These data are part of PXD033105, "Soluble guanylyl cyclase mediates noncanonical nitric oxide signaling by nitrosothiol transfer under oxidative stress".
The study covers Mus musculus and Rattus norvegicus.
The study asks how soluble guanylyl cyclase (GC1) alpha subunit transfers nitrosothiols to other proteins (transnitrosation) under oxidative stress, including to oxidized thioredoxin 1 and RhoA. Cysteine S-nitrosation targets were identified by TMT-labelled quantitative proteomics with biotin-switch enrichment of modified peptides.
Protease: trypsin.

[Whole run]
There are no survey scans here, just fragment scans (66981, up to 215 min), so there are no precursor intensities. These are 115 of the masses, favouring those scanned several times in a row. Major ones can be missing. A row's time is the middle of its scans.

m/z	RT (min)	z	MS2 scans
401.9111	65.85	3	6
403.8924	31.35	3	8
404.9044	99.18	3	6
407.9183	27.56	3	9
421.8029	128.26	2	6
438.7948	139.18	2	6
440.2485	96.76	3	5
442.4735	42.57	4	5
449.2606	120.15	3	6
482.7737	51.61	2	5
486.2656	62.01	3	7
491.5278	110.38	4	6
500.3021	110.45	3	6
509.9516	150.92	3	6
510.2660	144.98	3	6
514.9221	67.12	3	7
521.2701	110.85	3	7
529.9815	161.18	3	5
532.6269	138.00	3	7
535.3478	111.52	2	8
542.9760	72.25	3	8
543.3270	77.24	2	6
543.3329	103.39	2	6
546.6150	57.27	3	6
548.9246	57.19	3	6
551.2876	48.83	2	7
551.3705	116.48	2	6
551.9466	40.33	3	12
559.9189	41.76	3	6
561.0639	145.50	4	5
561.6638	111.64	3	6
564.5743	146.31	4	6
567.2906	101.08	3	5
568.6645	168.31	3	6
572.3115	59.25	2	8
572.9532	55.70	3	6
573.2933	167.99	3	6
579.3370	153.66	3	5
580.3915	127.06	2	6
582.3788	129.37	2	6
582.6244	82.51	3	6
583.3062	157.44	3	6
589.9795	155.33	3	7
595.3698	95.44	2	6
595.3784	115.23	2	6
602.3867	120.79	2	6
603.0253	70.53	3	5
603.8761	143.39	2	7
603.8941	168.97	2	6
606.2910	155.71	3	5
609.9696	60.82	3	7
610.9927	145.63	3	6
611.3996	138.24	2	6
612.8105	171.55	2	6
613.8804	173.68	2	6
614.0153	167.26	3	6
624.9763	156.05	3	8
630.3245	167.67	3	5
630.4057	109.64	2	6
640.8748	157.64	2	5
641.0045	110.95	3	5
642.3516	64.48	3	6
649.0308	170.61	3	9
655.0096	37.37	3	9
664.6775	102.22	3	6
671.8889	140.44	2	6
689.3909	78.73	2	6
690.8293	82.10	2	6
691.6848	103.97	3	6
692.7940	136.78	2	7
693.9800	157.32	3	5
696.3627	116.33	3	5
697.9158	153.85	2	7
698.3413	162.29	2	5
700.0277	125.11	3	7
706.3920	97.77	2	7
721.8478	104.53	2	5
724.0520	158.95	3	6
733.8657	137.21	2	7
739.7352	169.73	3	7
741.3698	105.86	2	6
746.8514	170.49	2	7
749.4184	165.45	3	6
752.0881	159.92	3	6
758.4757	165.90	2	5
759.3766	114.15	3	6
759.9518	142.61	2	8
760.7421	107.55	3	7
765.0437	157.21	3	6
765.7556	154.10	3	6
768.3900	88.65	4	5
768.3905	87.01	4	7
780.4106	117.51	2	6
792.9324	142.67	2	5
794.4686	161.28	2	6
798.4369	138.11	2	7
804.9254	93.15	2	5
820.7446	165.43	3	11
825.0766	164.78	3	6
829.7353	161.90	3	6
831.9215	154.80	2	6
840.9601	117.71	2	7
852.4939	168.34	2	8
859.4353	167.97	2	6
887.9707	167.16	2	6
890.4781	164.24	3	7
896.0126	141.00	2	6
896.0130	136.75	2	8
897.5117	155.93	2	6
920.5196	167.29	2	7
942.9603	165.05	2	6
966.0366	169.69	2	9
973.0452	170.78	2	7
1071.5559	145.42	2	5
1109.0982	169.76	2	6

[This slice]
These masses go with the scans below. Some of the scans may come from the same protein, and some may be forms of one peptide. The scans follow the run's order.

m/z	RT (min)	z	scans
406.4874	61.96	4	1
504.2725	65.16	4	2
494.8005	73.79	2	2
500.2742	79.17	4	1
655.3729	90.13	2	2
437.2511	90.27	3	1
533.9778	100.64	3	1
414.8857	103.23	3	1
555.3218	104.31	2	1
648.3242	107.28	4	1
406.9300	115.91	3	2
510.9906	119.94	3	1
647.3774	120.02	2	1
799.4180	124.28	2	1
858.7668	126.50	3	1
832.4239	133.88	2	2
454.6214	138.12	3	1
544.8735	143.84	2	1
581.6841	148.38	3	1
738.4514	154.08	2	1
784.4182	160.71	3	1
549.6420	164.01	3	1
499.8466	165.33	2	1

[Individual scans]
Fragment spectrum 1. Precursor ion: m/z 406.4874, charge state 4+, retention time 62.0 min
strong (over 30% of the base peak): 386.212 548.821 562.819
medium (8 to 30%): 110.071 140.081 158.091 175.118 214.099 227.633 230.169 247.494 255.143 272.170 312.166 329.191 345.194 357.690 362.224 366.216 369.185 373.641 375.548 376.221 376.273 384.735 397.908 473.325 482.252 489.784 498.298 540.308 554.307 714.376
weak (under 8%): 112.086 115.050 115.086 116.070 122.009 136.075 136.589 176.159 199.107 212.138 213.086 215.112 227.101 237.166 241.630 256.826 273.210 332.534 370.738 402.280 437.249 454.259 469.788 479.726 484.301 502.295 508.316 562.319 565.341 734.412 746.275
Best candidate: [TMT6plex]-RRPEIGGELGGPR
P(correct): 99%
From: Sodium/calcium exchanger 1 (Slc8a1, Q01728, Rattus norvegicus)
Annotation:
- R-NH3 immonium, 112.086
- internal GG, 115.050
- y2^2, 136.589
- y1-NH3, 158.091
- y1, 175.118
- internal PE-CO, 199.107
- internal PE, 227.101
- cleaved tag, 230.169
- y2-NH3, 255.143
- b4^3, 256.826
- y2, 272.170
- y3-NH3, 312.166
- y3, 329.191
- b7^3, 332.534
- y4-NH3, 369.185
- b8^3, 375.548
- b4-NH3^2, 376.221
- b4^2, 384.735
- y4, 386.212
- b6^2, 469.788
- b7-NH3^2, 489.784
- b7^2, 498.298
- b8-NH3^2, 554.307
- b8^2, 562.819

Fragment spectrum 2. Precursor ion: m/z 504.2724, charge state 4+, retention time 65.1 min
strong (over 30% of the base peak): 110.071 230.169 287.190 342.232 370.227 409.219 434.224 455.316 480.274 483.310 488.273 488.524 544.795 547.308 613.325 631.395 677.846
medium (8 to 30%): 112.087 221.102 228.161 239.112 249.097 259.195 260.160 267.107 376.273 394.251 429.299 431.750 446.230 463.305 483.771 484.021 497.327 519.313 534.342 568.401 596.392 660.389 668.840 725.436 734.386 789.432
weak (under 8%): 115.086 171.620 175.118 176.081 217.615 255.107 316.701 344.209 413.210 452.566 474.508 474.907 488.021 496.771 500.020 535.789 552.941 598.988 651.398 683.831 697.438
Best candidate: [TMT6plex]-GM[Oxidation]IIEHEGDRPASK[TMT6plex]
P(correct): 99%
From: Sodium/calcium exchanger 1 (Slc8a1, Q01728, Rattus norvegicus)
Annotation:
- H immonium, 110.071
- R-NH3 immonium, 112.087
- cleaved tag, 230.169
- internal EH-CO, 239.112
- internal EH-H2O, 249.097
- a1, 259.195
- internal EH, 267.107
- b1, 287.190
- b2-CH4SO, 370.227
- y1, 376.273
- y5^2, 394.251
- y9^3, 409.219
- b2, 434.224
- y2, 463.305
- y7^2, 480.274
- b3-CH4SO, 483.310
- p-CH4SO^4, 488.273
- p-CH4SO^4 isotope, 488.524
- p-NH3^4, 500.020
- a3, 519.313
- y3, 534.342
- y8-H2O^2, 535.789
- y8^2, 544.795
- b3, 547.308
- b4-CH4SO, 596.392
- y9^2, 613.325
- y4, 631.395
- b4, 660.389
- y10-H2O^2, 668.840
- y10^2, 677.846
- b10-NH3^2, 683.831
- b5-CH4SO, 725.436
- y11^2, 734.386
- b5, 789.432

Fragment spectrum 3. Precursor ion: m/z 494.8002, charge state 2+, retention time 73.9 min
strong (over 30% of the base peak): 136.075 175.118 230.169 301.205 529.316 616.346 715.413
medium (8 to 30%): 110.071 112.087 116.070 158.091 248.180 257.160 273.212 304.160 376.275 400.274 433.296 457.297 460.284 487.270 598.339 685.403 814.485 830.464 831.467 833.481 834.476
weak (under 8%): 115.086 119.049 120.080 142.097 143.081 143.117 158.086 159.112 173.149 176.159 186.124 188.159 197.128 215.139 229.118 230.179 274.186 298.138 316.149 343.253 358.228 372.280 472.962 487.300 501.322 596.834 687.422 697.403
Best candidate: [TMT6plex]-AVESVVR
P(correct): 98%
From: Synemin (Synm, Q70IV5, Mus musculus)
Annotation:
- R-NH3 immonium, 112.087
- y1-NH3, 158.091
- y1, 175.118
- internal VE, 229.118
- cleaved tag, 230.169
- y2-NH3, 257.160
- a1, 273.212
- y2, 274.186
- internal VES-H2O, 298.138
- b1, 301.205
- internal VES, 316.149
- a2, 372.280
- b2, 400.274
- y4, 460.284
- a3, 501.322
- b3, 529.316
- b4-H2O, 598.339
- b4, 616.346
- a5, 687.422
- b5-H2O, 697.403
- b5, 715.413
- b6, 814.485

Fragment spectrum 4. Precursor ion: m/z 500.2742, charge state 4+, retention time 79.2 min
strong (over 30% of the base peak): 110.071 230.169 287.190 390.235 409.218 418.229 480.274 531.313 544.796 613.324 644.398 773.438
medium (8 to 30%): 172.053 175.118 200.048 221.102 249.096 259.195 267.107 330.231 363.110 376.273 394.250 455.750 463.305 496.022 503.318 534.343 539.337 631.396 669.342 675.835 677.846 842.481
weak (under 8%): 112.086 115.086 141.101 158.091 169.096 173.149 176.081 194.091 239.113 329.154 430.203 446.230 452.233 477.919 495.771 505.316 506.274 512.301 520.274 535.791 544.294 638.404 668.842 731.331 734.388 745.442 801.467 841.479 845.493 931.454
Against scan 2, this peptide measures about 15.99 Da lighter. Recurring here: scan 2's y4, y5^2, y7^2, y8^2, y9^2, y9^3, y10^2 and y11^2. Shifted by that mass: scan 2's b2 to 418.229, b3 to 531.313, b4 to 644.398, b5 to 773.438.
Best candidate: [TMT6plex]-GMIIEHEGDRPASK[TMT6plex]
P(correct): 99%
From: Sodium/calcium exchanger 1 (Slc8a1, Q01728, Rattus norvegicus)
Annotation:
- H immonium, 110.071
- R-NH3 immonium, 112.086
- internal PA-CO, 141.101
- internal PA, 169.096
- cleaved tag, 230.169
- internal EH-CO, 239.113
- internal EH-H2O, 249.096
- a1, 259.195
- internal EH, 267.107
- b1, 287.190
- internal GDR, 329.154
- y1, 376.273
- a2, 390.235
- y5^2, 394.250
- y9^3, 409.218
- b2, 418.229
- y10^3, 452.233
- b6^2, 455.750
- y2, 463.305
- y7^2, 480.274
- p-H2O^4, 495.771
- p-NH3^4, 496.022
- a3, 503.318
- b7^2, 520.274
- b3, 531.313
- y3, 534.343
- y8-H2O^2, 535.791
- y8^2, 544.796
- y9^2, 613.324
- y4, 631.396
- b4, 644.398
- y10-H2O^2, 668.842
- y10-H2O^2 isotope, 669.342
- b10-NH3^2, 675.835
- y10^2, 677.846
- y11^2, 734.388
- a5, 745.442
- b5, 773.438

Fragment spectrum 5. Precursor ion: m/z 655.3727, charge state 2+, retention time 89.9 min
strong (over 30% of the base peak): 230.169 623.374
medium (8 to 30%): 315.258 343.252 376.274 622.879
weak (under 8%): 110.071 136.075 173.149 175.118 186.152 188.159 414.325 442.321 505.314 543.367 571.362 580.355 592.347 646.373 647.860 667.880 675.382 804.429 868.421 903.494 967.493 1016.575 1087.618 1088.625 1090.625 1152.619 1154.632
Best candidate: [TMT6plex]-LVEM[Oxidation]SEK[TMT6plex]
P(correct): 99%
From: Sodium/calcium exchanger 1 (Slc8a1, Q01728, Rattus norvegicus) (or a close relative)
Annotation:
- cleaved tag, 230.169
- a1, 315.258
- b1, 343.252
- y1, 376.274
- a2, 414.325
- b2, 442.321
- y2, 505.314
- a3, 543.367
- b3, 571.362
- y3, 592.347
- p-CH4SO^2, 623.374
- p-H2O^2, 646.373
- y4-CH4SO, 675.382
- y5-CH4SO, 804.429
- y5, 868.421
- y6-CH4SO, 903.494
- y6, 967.493

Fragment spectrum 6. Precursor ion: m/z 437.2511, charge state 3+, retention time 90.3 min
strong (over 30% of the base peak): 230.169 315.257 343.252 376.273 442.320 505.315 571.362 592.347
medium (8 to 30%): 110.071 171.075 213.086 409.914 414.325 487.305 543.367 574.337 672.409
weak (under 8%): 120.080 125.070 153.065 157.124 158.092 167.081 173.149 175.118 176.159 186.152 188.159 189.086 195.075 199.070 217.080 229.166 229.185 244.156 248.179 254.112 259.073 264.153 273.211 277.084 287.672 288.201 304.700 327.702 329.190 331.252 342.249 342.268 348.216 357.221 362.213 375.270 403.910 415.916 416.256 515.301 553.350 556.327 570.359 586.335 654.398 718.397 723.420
The same neutral mass as scan 5, at another charge and at about the same time. Shared peaks include that scan's b1, b2, b3, y1, y2 and y3.
Best candidate: [TMT6plex]-LVEM[Oxidation]SEK[TMT6plex]
P(correct): 99%
From: Sodium/calcium exchanger 1 (Slc8a1, Q01728, Rattus norvegicus) (or a close relative)
Annotation:
- internal SE-CO, 189.086
- internal SE-H2O, 199.070
- internal SE, 217.080
- cleaved tag, 230.169
- y2-H2O^2, 244.156
- internal EM[Oxidation]-H2O, 259.073
- internal EM[Oxidation], 277.084
- y3-H2O^2, 287.672
- a1, 315.257
- b1, 343.252
- y1, 376.273
- a2, 414.325
- p-CH4SO^3, 415.916
- b2, 442.320
- y2-H2O, 487.305
- y2, 505.315
- a3, 543.367
- b3-H2O, 553.350
- b3, 571.362
- y3-H2O, 574.337
- y3, 592.347
- b4-CH4SO, 654.398
- b4, 718.397

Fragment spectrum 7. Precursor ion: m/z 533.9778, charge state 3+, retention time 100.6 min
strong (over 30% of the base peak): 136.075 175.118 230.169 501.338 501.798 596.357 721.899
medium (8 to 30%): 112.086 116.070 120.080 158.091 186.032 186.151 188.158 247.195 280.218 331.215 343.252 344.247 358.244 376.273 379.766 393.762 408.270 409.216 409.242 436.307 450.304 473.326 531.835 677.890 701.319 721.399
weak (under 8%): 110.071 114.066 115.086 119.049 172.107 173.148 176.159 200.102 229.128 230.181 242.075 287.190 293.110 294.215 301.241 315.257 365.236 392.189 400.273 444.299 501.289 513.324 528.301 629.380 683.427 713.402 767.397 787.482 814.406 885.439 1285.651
Best candidate: [TMT6plex]-K[TMT6plex]QALYEYAR
P(correct): 99%
From: Lipid droplet-regulating VLDL assembly factor AUP1 (Aup1, A1L134, Rattus norvegicus)
Annotation:
- R-NH3 immonium, 112.086
- Y immonium, 136.075
- y1-NH3, 158.091
- y1, 175.118
- y2-NH3, 229.128
- cleaved tag, 230.169
- b1^2, 294.215
- b2^2, 358.244
- y3-NH3, 392.189
- b3^2, 393.762
- y3, 409.216
- b4^2, 450.304
- p-NH3^3, 528.301
- b5^2, 531.835
- b6^2, 596.357
- b7^2, 677.890
- y5, 701.319
- b8^2, 713.402
- y6, 814.406
- y7, 885.439

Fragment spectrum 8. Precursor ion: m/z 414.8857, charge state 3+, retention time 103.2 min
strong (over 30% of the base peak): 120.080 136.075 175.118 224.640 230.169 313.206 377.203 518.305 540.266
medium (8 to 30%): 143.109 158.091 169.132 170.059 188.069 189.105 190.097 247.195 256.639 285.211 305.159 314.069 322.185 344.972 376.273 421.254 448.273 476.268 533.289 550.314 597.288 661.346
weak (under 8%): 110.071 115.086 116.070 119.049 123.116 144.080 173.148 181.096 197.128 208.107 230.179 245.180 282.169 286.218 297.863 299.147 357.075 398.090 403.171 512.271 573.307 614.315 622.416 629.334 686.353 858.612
Best candidate: [TMT6plex]-M[Oxidation]YGQPVFR
P(correct): 99%
From: Sodium/calcium exchanger 1 (Slc8a1, Q01728, Rattus norvegicus)
Annotation:
- F immonium, 120.080
- Y immonium, 136.075
- y1-NH3, 158.091
- internal PV-CO, 169.132
- y1, 175.118
- internal PV, 197.128
- cleaved tag, 230.169
- y2-NH3, 305.159
- y2, 322.185
- b1, 377.203
- y3, 421.254
- b2-CH4SO, 476.268
- a2, 512.271
- y4, 518.305
- b3-CH4SO, 533.289
- b2, 540.266
- b3, 597.288
- y5-NH3, 629.334
- b4-CH4SO, 661.346
- y6-NH3, 686.353

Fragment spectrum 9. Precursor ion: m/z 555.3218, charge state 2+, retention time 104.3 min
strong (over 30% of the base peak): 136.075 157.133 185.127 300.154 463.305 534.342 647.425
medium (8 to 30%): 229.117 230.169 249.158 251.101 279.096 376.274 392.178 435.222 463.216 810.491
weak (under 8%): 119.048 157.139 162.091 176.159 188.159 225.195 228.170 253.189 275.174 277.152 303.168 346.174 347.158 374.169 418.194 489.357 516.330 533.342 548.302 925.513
Best candidate: ALDYIASK[TMT6plex]
P(correct): 99%
From: Alpha-actinin-2 (Actn2, Q9JI91, Mus musculus)
Annotation:
- Y immonium, 136.075
- a2, 157.133
- b2, 185.127
- internal LD, 229.117
- cleaved tag, 230.169
- internal YI-CO, 249.158
- internal DY-CO, 251.101
- internal YI, 277.152
- internal DY, 279.096
- b3, 300.154
- y1, 376.274
- internal LDY, 392.178
- a4, 435.222
- b4, 463.216
- y2, 463.305
- y3-H2O, 516.330
- y3, 534.342
- y4, 647.425
- y5, 810.491
- y6, 925.513

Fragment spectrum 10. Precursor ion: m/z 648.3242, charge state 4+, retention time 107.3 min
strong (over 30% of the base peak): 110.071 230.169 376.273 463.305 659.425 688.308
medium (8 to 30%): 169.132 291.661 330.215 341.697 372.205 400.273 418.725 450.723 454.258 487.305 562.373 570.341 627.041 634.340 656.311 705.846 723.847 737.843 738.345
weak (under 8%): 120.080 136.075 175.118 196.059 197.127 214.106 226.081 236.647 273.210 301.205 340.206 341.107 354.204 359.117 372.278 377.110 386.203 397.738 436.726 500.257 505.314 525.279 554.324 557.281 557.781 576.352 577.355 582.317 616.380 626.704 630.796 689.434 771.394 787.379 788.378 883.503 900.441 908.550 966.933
Best candidate: [TMT6plex]-AVSM[Oxidation]HEVNM[Oxidation]DVVENDPVSK[TMT6plex]
P(correct): 99%
From: Sodium/calcium exchanger 1 (Slc8a1, Q01728, Rattus norvegicus)
Annotation:
- H immonium, 110.071
- internal PV-CO, 169.132
- internal PV, 197.127
- cleaved tag, 230.169
- a1, 273.210
- b1, 301.205
- y4^2, 330.215
- internal END-H2O, 341.107
- internal END, 359.117
- a2, 372.278
- y1, 376.273
- internal NM[Oxidation]D, 377.110
- b5^2, 386.203
- b2, 400.273
- b6^2, 450.723
- y2, 463.305
- b3, 487.305
- b7^2, 500.257
- b8^2, 557.281
- b8^2 isotope, 557.781
- y3, 562.373
- b4-CH4SO, 570.341
- b9^2, 630.796
- b4, 634.340
- y4, 659.425
- b10^2, 688.308
- b11^2, 737.843
- b11^2 isotope, 738.345
- b5, 771.394
- b12^2, 787.379
- b6, 900.441

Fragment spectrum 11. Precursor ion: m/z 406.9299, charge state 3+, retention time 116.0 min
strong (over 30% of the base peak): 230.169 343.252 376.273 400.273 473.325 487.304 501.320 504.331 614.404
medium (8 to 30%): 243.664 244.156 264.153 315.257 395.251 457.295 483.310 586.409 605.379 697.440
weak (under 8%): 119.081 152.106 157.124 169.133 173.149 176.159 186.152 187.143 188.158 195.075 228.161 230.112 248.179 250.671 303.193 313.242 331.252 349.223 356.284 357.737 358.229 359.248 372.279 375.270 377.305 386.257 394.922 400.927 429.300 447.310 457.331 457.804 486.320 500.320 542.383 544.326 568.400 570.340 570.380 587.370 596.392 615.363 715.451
Best candidate: [TMT6plex]-LGTLTQK[TMT6plex]
P(correct): 98%
From: Alpha-actinin-2 (Actn2, Q9JI91, Mus musculus) (or a close relative)
Annotation:
- internal TQ, 230.112
- cleaved tag, 230.169
- y2-NH3^2, 244.156
- y3^2, 303.193
- a1, 315.257
- b1, 343.252
- y1-NH3, 359.248
- a2, 372.279
- y1, 376.273
- b2, 400.273
- p-H2O^3, 400.927
- a3, 473.325
- b3-H2O, 483.310
- y2-H2O, 486.320
- y2-NH3, 487.304
- b3, 501.320
- y2, 504.331
- a4, 586.409
- y3-H2O, 587.370
- b4-H2O, 596.392
- y3, 605.379
- b4, 614.404
- b5-H2O, 697.440
- b5, 715.451

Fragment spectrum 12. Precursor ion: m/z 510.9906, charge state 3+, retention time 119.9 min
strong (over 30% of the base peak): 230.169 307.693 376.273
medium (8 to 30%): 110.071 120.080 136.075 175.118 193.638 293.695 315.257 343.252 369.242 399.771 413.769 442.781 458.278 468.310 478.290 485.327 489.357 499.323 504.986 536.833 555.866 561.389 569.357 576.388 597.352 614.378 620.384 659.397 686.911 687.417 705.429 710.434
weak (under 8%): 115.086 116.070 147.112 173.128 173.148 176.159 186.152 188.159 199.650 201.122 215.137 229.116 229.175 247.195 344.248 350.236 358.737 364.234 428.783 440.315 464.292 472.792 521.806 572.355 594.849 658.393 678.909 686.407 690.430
Best candidate: [TMT6plex]-RVELVESLK[TMT6plex]
P(correct): 99%
From: Lipid droplet-regulating VLDL assembly factor AUP1 (Aup1, A1L134, Rattus norvegicus)
Annotation:
- b1^2, 193.638
- cleaved tag, 230.169
- b3^2, 307.693
- b4^2, 364.234
- y1, 376.273
- b5^2, 413.769
- b2-NH3, 468.310
- b6^2, 478.290
- y2, 489.357
- p-H2O^3, 504.986
- b7^2, 521.806
- y3, 576.388
- b3-NH3, 597.352
- b3, 614.378
- y4-H2O, 687.417
- y4, 705.429
- b4-NH3, 710.434

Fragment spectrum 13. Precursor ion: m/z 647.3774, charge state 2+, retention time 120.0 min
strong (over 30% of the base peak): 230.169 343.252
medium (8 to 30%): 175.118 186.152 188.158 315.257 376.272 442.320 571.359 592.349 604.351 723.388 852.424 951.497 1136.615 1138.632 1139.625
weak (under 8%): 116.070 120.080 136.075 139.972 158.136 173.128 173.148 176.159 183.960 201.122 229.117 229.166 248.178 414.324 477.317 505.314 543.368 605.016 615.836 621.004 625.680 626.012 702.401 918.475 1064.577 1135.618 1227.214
Against scan 5, this peptide measures about 15.99 Da lighter. Recurring here: scan 5's b1, b2, b3, y1, y2 and y3. Moved by the same mass: that scan's y5 to 852.424, y6 to 951.497.
Best candidate: [TMT6plex]-LVEMSEK[TMT6plex]
P(correct): 99%
From: Sodium/calcium exchanger 1 (Slc8a1, Q01728, Rattus norvegicus) (or a close relative)
Annotation:
- cleaved tag, 230.169
- a1, 315.257
- b1, 343.252
- y1, 376.272
- a2, 414.324
- b2, 442.320
- y2, 505.314
- a3, 543.368
- b3, 571.359
- y3, 592.349
- b4, 702.401
- y4, 723.388
- y5, 852.424
- b6, 918.475
- y6, 951.497

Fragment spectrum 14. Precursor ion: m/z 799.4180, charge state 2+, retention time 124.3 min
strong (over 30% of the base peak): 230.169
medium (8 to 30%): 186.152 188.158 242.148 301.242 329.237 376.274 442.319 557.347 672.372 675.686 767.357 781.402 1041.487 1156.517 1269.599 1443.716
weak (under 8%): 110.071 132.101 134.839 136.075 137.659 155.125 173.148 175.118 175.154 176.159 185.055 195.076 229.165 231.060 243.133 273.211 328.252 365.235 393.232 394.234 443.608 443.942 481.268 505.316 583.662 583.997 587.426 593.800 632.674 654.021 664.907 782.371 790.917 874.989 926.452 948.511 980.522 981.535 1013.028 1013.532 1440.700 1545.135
Best candidate: [TMT6plex]-VIDDEEYEK[TMT6plex]
P(correct): 99%
From: Sodium/calcium exchanger 1 (Slc8a1, Q01728, Rattus norvegicus)
Annotation:
- Y immonium, 136.075
- cleaved tag, 230.169
- a1, 301.242
- b1, 329.237
- y1, 376.274
- b2, 442.319
- y2, 505.316
- b3, 557.347
- b4, 672.372
- y6, 1041.487
- y7, 1156.517
- y8, 1269.599

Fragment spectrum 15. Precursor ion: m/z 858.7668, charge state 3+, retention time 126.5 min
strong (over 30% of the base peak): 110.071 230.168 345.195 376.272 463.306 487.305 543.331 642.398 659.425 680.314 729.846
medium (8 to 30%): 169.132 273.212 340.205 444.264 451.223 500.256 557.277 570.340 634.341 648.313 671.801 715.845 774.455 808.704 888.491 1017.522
Compared with scan 10, the neutral mass is about 15.99 Da lighter. The peaks in common include that scan's b3, b4, b7^2, b8^2, y1, y2 and y4. Shifted by that mass, divided by the ion's charge: scan 10's b10^2 to 680.314, b11^2 to 729.846.
Best candidate: [TMT6plex]-AVSM[Oxidation]HEVNMDVVENDPVSK[TMT6plex]
P(correct): 99%
From: Sodium/calcium exchanger 1 (Slc8a1, Q01728, Rattus norvegicus)
Annotation:
- H immonium, 110.071
- cleaved tag, 230.168
- a1, 273.212
- y1, 376.272
- y2, 463.306
- b3, 487.305
- b7^2, 500.256
- b8^2, 557.277
- b4-CH4SO, 570.340
- b4, 634.341
- y4-NH3, 642.398
- y4, 659.425
- b10-NH3^2, 671.801
- b10^2, 680.314
- b11^2, 729.846
- y5, 774.455
- y6, 888.491
- y7, 1017.522

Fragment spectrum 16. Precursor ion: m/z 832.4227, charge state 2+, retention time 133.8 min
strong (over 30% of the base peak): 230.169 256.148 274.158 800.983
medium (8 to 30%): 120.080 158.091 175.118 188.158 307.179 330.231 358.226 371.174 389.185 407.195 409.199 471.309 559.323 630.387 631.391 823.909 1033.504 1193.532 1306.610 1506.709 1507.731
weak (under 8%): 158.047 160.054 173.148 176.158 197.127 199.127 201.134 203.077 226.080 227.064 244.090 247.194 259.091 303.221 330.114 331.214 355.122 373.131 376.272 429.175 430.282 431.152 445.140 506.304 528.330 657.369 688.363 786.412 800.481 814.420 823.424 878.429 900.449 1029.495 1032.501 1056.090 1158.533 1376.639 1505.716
Best candidate: [TMT6plex]-QLGEENEEFALR
P(correct): 99%
From: Lipid droplet-regulating VLDL assembly factor AUP1 (Aup1, A1L134, Rattus norvegicus)
Annotation:
- F immonium, 120.080
- y1-NH3, 158.091
- y1, 175.118
- cleaved tag, 230.169
- a1, 330.231
- internal EEN-H2O, 355.122
- b1, 358.226
- internal EEN, 373.131
- b2, 471.309
- y4, 506.304
- b3, 528.330
- b4, 657.369
- b5, 786.412
- p-NH3^2, 823.909
- y7, 878.429
- b6, 900.449
- b7, 1029.495
- b8, 1158.533
- y10, 1193.532
- y11, 1306.610
- b10, 1376.639

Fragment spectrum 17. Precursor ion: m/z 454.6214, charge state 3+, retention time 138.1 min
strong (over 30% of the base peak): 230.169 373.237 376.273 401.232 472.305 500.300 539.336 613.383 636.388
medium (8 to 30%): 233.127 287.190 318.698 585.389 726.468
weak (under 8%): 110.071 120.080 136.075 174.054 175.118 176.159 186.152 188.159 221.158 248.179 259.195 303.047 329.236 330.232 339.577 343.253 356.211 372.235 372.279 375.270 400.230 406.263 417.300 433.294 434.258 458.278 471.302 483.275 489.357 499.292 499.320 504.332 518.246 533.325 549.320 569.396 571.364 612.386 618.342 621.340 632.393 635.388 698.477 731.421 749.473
Best candidate: [TMT6plex]-GNVIIPYK[TMT6plex]
P(correct): 99%
From: Sodium/calcium exchanger 1 (Slc8a1, Q01728, Rattus norvegicus)
Annotation:
- Y immonium, 136.075
- cleaved tag, 230.169
- a1, 259.195
- b1, 287.190
- y3^2, 318.698
- a2, 373.237
- y1, 376.273
- b2, 401.232
- a3, 472.305
- b3-NH3, 483.275
- b3, 500.300
- y2, 539.336
- a4, 585.389
- b4, 613.383
- y3, 636.388
- a5, 698.477
- b5, 726.468
- y4, 749.473

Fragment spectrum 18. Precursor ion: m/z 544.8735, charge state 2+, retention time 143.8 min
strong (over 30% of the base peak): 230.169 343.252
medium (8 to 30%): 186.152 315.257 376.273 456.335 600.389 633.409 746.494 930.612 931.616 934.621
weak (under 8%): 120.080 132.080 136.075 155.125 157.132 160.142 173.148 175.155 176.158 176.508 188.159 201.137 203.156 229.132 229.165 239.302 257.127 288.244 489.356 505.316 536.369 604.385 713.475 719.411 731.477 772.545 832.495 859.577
Best candidate: unidentified

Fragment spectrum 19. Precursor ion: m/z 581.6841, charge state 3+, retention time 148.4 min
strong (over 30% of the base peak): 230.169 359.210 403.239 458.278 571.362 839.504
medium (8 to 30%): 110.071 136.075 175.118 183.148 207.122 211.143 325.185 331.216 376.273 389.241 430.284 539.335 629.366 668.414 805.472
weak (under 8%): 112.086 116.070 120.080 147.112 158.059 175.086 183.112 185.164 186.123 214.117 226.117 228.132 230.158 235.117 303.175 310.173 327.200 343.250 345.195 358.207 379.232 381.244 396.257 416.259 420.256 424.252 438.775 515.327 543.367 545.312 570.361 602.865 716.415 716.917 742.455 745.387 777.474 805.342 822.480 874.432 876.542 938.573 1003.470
Best candidate: [TMT6plex]-EVLPHVPLNVIQR
P(correct): 99%
From: Lipid droplet-regulating VLDL assembly factor AUP1 (Aup1, A1L134, Rattus norvegicus)
Annotation:
- H immonium, 110.071
- R-NH3 immonium, 112.086
- y1, 175.118
- internal LP-CO, 183.148
- internal NV-CO, 186.123
- internal PH-CO, 207.122
- internal LP, 211.143
- internal NV, 214.117
- internal LN, 228.132
- cleaved tag, 230.169
- internal PH, 235.117
- y2, 303.175
- internal PLN, 325.185
- internal LNV, 327.200
- a1, 331.216
- b1, 359.210
- b5^2, 403.239
- y3, 416.259
- y7^2, 420.256
- internal VPLN, 424.252
- a2, 430.284
- b2, 458.278
- y4, 515.327
- a3, 543.367
- b3, 571.362
- y5, 629.366
- b4, 668.414
- y6, 742.455
- a5, 777.474
- b5, 805.472
- y7-NH3, 822.480
- y7, 839.504
- y8, 938.573

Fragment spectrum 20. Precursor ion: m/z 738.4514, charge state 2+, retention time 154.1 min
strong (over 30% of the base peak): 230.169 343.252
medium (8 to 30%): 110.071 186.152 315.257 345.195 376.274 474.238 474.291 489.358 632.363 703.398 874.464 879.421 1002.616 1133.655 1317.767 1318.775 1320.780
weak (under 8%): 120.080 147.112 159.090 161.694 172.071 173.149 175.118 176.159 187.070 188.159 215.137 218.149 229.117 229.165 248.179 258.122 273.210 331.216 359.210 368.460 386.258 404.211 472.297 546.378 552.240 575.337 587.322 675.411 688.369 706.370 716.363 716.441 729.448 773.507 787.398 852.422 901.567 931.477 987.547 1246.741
Best candidate: [TMT6plex]-LMTGAGNILK[TMT6plex]
P(correct): 99%
From: Sodium/calcium exchanger 1 (Slc8a1, Q01728, Rattus norvegicus)
Annotation:
- cleaved tag, 230.169
- a1, 315.257
- b1, 343.252
- y1, 376.274
- b2, 474.291
- y2, 489.358
- b3, 575.337
- b4, 632.363
- b5, 703.398
- p-H2O^2, 729.448
- y5, 773.507
- b7, 874.464
- y7, 901.567
- b8, 987.547
- y8, 1002.616
- y9, 1133.655

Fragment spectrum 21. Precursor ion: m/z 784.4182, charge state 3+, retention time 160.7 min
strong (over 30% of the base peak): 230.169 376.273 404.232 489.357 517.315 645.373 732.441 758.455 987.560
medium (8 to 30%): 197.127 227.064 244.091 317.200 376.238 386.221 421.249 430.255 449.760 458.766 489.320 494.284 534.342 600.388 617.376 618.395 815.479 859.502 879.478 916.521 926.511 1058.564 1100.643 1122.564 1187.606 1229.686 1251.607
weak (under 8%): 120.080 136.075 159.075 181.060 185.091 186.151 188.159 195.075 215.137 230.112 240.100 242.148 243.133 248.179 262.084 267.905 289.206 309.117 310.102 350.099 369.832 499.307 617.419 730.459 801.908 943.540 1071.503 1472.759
Best candidate: [TMT6plex]-SSIQITGALEDQM[Oxidation]NQ[Deamidated]LK[TMT6plex]
P(correct): 70%
Lower-ranked matches: [TMT6plex]-SSIQITGALEDQM[Oxidation]N[Deamidated]QLK[TMT6plex] [25%]
These differ only in where the modification sits.
From: Alpha-actinin-2 (Actn2, Q9JI91, Mus musculus)
Annotation under the best match:
- internal TG, 159.075
- internal IT-H2O, 197.127
- internal IT, 215.137
- internal TGA, 230.112
- cleaved tag, 230.169
- internal IQ, 242.148
- internal LE, 243.133
- internal DQ, 244.091
- internal M[Oxidation]N, 262.084
- a1, 289.206
- b1, 317.200
- a2, 376.238
- y1, 376.273
- b2-H2O, 386.221
- b2, 404.232
- a3, 489.320
- y2, 489.357
- b3-H2O, 499.307
- b3, 517.315
- y3-H2O, 600.388
- a4, 617.376
- y3, 618.395
- b4, 645.373
- a5, 730.459
- y4, 732.441
- b5, 758.455
- y5-CH4SO, 815.479
- b6, 859.502
- y5, 879.478
- b7, 916.521
- y6-CH4SO, 943.540
- b8, 987.560
- y7-CH4SO, 1058.564
- b9, 1100.643
- y7, 1122.564
- y8-CH4SO, 1187.606
- b10, 1229.686
- y8, 1251.607
- b12, 1472.759

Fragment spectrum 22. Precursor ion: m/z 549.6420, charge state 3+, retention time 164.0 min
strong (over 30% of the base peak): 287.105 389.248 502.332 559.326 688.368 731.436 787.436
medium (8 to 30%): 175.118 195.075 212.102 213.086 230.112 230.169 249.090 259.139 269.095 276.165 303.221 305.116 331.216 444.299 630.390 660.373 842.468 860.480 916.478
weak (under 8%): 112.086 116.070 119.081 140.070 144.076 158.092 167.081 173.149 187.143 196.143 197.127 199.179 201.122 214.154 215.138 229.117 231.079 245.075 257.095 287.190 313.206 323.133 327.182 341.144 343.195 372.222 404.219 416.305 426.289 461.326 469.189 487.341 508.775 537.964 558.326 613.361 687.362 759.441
Best candidate: [TMT6plex]-TIN[Deamidated]EVETQILTR
P(correct): 99%
From: Alpha-actinin-2 (Actn2, Q9JI91, Mus musculus)
Annotation:
- R-NH3 immonium, 112.086
- y1-NH3, 158.092
- y1, 175.118
- internal LT-CO, 187.143
- internal LT-H2O, 197.127
- internal IN[Deamidated]-CO, 201.122
- internal TQ-H2O, 212.102
- internal LT, 215.138
- internal IN[Deamidated], 229.117
- internal TQ, 230.112
- cleaved tag, 230.169
- internal N[Deamidated]E, 245.075
- y2-NH3, 259.139
- y2, 276.165
- a1, 303.221
- b1, 331.216
- internal TQI, 343.195
- y3-NH3, 372.222
- y3, 389.248
- a2, 416.305
- b2-H2O, 426.289
- b2, 444.299
- y4, 502.332
- b3, 559.326
- y5-NH3, 613.361
- y5, 630.390
- a4, 660.373
- b4, 688.368
- y6, 731.436
- a5, 759.441
- b5, 787.436
- y7-H2O, 842.468
- y7, 860.480
- b6, 916.478

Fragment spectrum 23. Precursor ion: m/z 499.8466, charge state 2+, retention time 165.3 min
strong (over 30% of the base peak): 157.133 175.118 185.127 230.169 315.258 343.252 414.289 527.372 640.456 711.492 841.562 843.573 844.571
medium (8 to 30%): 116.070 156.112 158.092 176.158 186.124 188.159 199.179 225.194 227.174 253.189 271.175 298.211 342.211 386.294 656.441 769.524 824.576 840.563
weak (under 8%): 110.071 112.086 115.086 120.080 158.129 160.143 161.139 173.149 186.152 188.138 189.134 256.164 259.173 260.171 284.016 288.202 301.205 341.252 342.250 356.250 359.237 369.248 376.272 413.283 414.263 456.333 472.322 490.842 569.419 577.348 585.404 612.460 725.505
Best candidate: [TMT6plex]-LALLAIR
P(correct): 30%
Lower-ranked matches: [TMT6plex]-LAILALR [30%]; [TMT6plex]-IALLALR [30%]
I/L variants: identical fragment masses.
From: Sphingosine-1-phosphate phosphatase 1 (Sgpp1, Q99P55, Rattus norvegicus) (or a close relative)
Annotation under the best match:
- R-NH3 immonium, 112.086
- internal AL-CO, 157.133
- y1-NH3, 158.092
- y1, 175.118
- internal AL, 185.127
- internal LL-CO, 199.179
- internal LL, 227.174
- cleaved tag, 230.169
- y2-NH3, 271.175
- y2, 288.202
- internal ALL, 298.211
- a1, 315.258
- y3-NH3, 342.211
- b1, 343.252
- y3, 359.237
- internal ALLA, 369.248
- a2, 386.294
- b2, 414.289
- y4, 472.322
- p-H2O^2, 490.842
- b3, 527.372
- y5, 585.404
- a4, 612.460
- b4, 640.456
- y6, 656.441
- b5, 711.492
- b6, 824.576

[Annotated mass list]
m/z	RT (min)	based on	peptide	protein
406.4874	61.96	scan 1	[TMT6plex]-RRPEIGGELGGPR	Slc8a1
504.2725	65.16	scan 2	[TMT6plex]-GM[Oxidation]IIEHEGDRPASK[TMT6plex]	Slc8a1
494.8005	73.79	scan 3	[TMT6plex]-AVESVVR	Synm
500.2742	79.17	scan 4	[TMT6plex]-GMIIEHEGDRPASK[TMT6plex]	Slc8a1
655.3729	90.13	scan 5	[TMT6plex]-LVEM[Oxidation]SEK[TMT6plex]	Slc8a1 (or a close relative)
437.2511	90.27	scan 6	[TMT6plex]-LVEM[Oxidation]SEK[TMT6plex]	Slc8a1 (or a close relative)
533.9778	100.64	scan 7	[TMT6plex]-K[TMT6plex]QALYEYAR	Aup1
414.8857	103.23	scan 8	[TMT6plex]-M[Oxidation]YGQPVFR	Slc8a1
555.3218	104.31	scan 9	ALDYIASK[TMT6plex]	Actn2
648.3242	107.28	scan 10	[TMT6plex]-AVSM[Oxidation]HEVNM[Oxidation]DVVENDPVSK[TMT6plex]	Slc8a1
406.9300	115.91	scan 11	[TMT6plex]-LGTLTQK[TMT6plex]	Actn2 (or a close relative)
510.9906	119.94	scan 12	[TMT6plex]-RVELVESLK[TMT6plex]	Aup1
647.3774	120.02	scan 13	[TMT6plex]-LVEMSEK[TMT6plex]	Slc8a1 (or a close relative)
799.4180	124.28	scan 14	[TMT6plex]-VIDDEEYEK[TMT6plex]	Slc8a1
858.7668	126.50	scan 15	[TMT6plex]-AVSM[Oxidation]HEVNMDVVENDPVSK[TMT6plex]	Slc8a1
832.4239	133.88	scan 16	[TMT6plex]-QLGEENEEFALR	Aup1
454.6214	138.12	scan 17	[TMT6plex]-GNVIIPYK[TMT6plex]	Slc8a1
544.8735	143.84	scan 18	no label	-
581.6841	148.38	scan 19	[TMT6plex]-EVLPHVPLNVIQR	Aup1
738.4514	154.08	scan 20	[TMT6plex]-LMTGAGNILK[TMT6plex]	Slc8a1
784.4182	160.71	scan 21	[TMT6plex]-SSIQITGALEDQM[Oxidation]NQ[Deamidated]LK[TMT6plex] (site uncertain)	Actn2
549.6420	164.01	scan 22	[TMT6plex]-TIN[Deamidated]EVETQILTR	Actn2
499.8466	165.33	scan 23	[TMT6plex]-LALLAIR (I or L uncertain)	Sgpp1 (or a close relative)

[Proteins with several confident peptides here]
- Scans 1, 2, 4, 5, 6, 8, 10, 13, 14, 15, 17 and 20: 8 peptides of Sodium/calcium exchanger 1 (Slc8a1, Q01728, Rattus norvegicus). These scans cover residues 270-283, 368-377, 387-405, 565-572, 607-615, 628-634, 653-660 and 927-939 of its 971 residues. 1 of the peptides could also come from a close relative.
- Scans 7, 12, 16 and 19: 4 peptides of Lipid droplet-regulating VLDL assembly factor AUP1 (Aup1, A1L134, Rattus norvegicus). These scans cover residues 135-143, 232-243, 306-318 and 390-398 of its 410 residues.
- Scans 9, 11, 21 and 22: 4 peptides of Alpha-actinin-2 (Actn2, Q9JI91, Mus musculus). These scans cover residues 103-110, 493-499, 663-679 and 734-745 of its 894 residues. 1 of the peptides could also come from a close relative.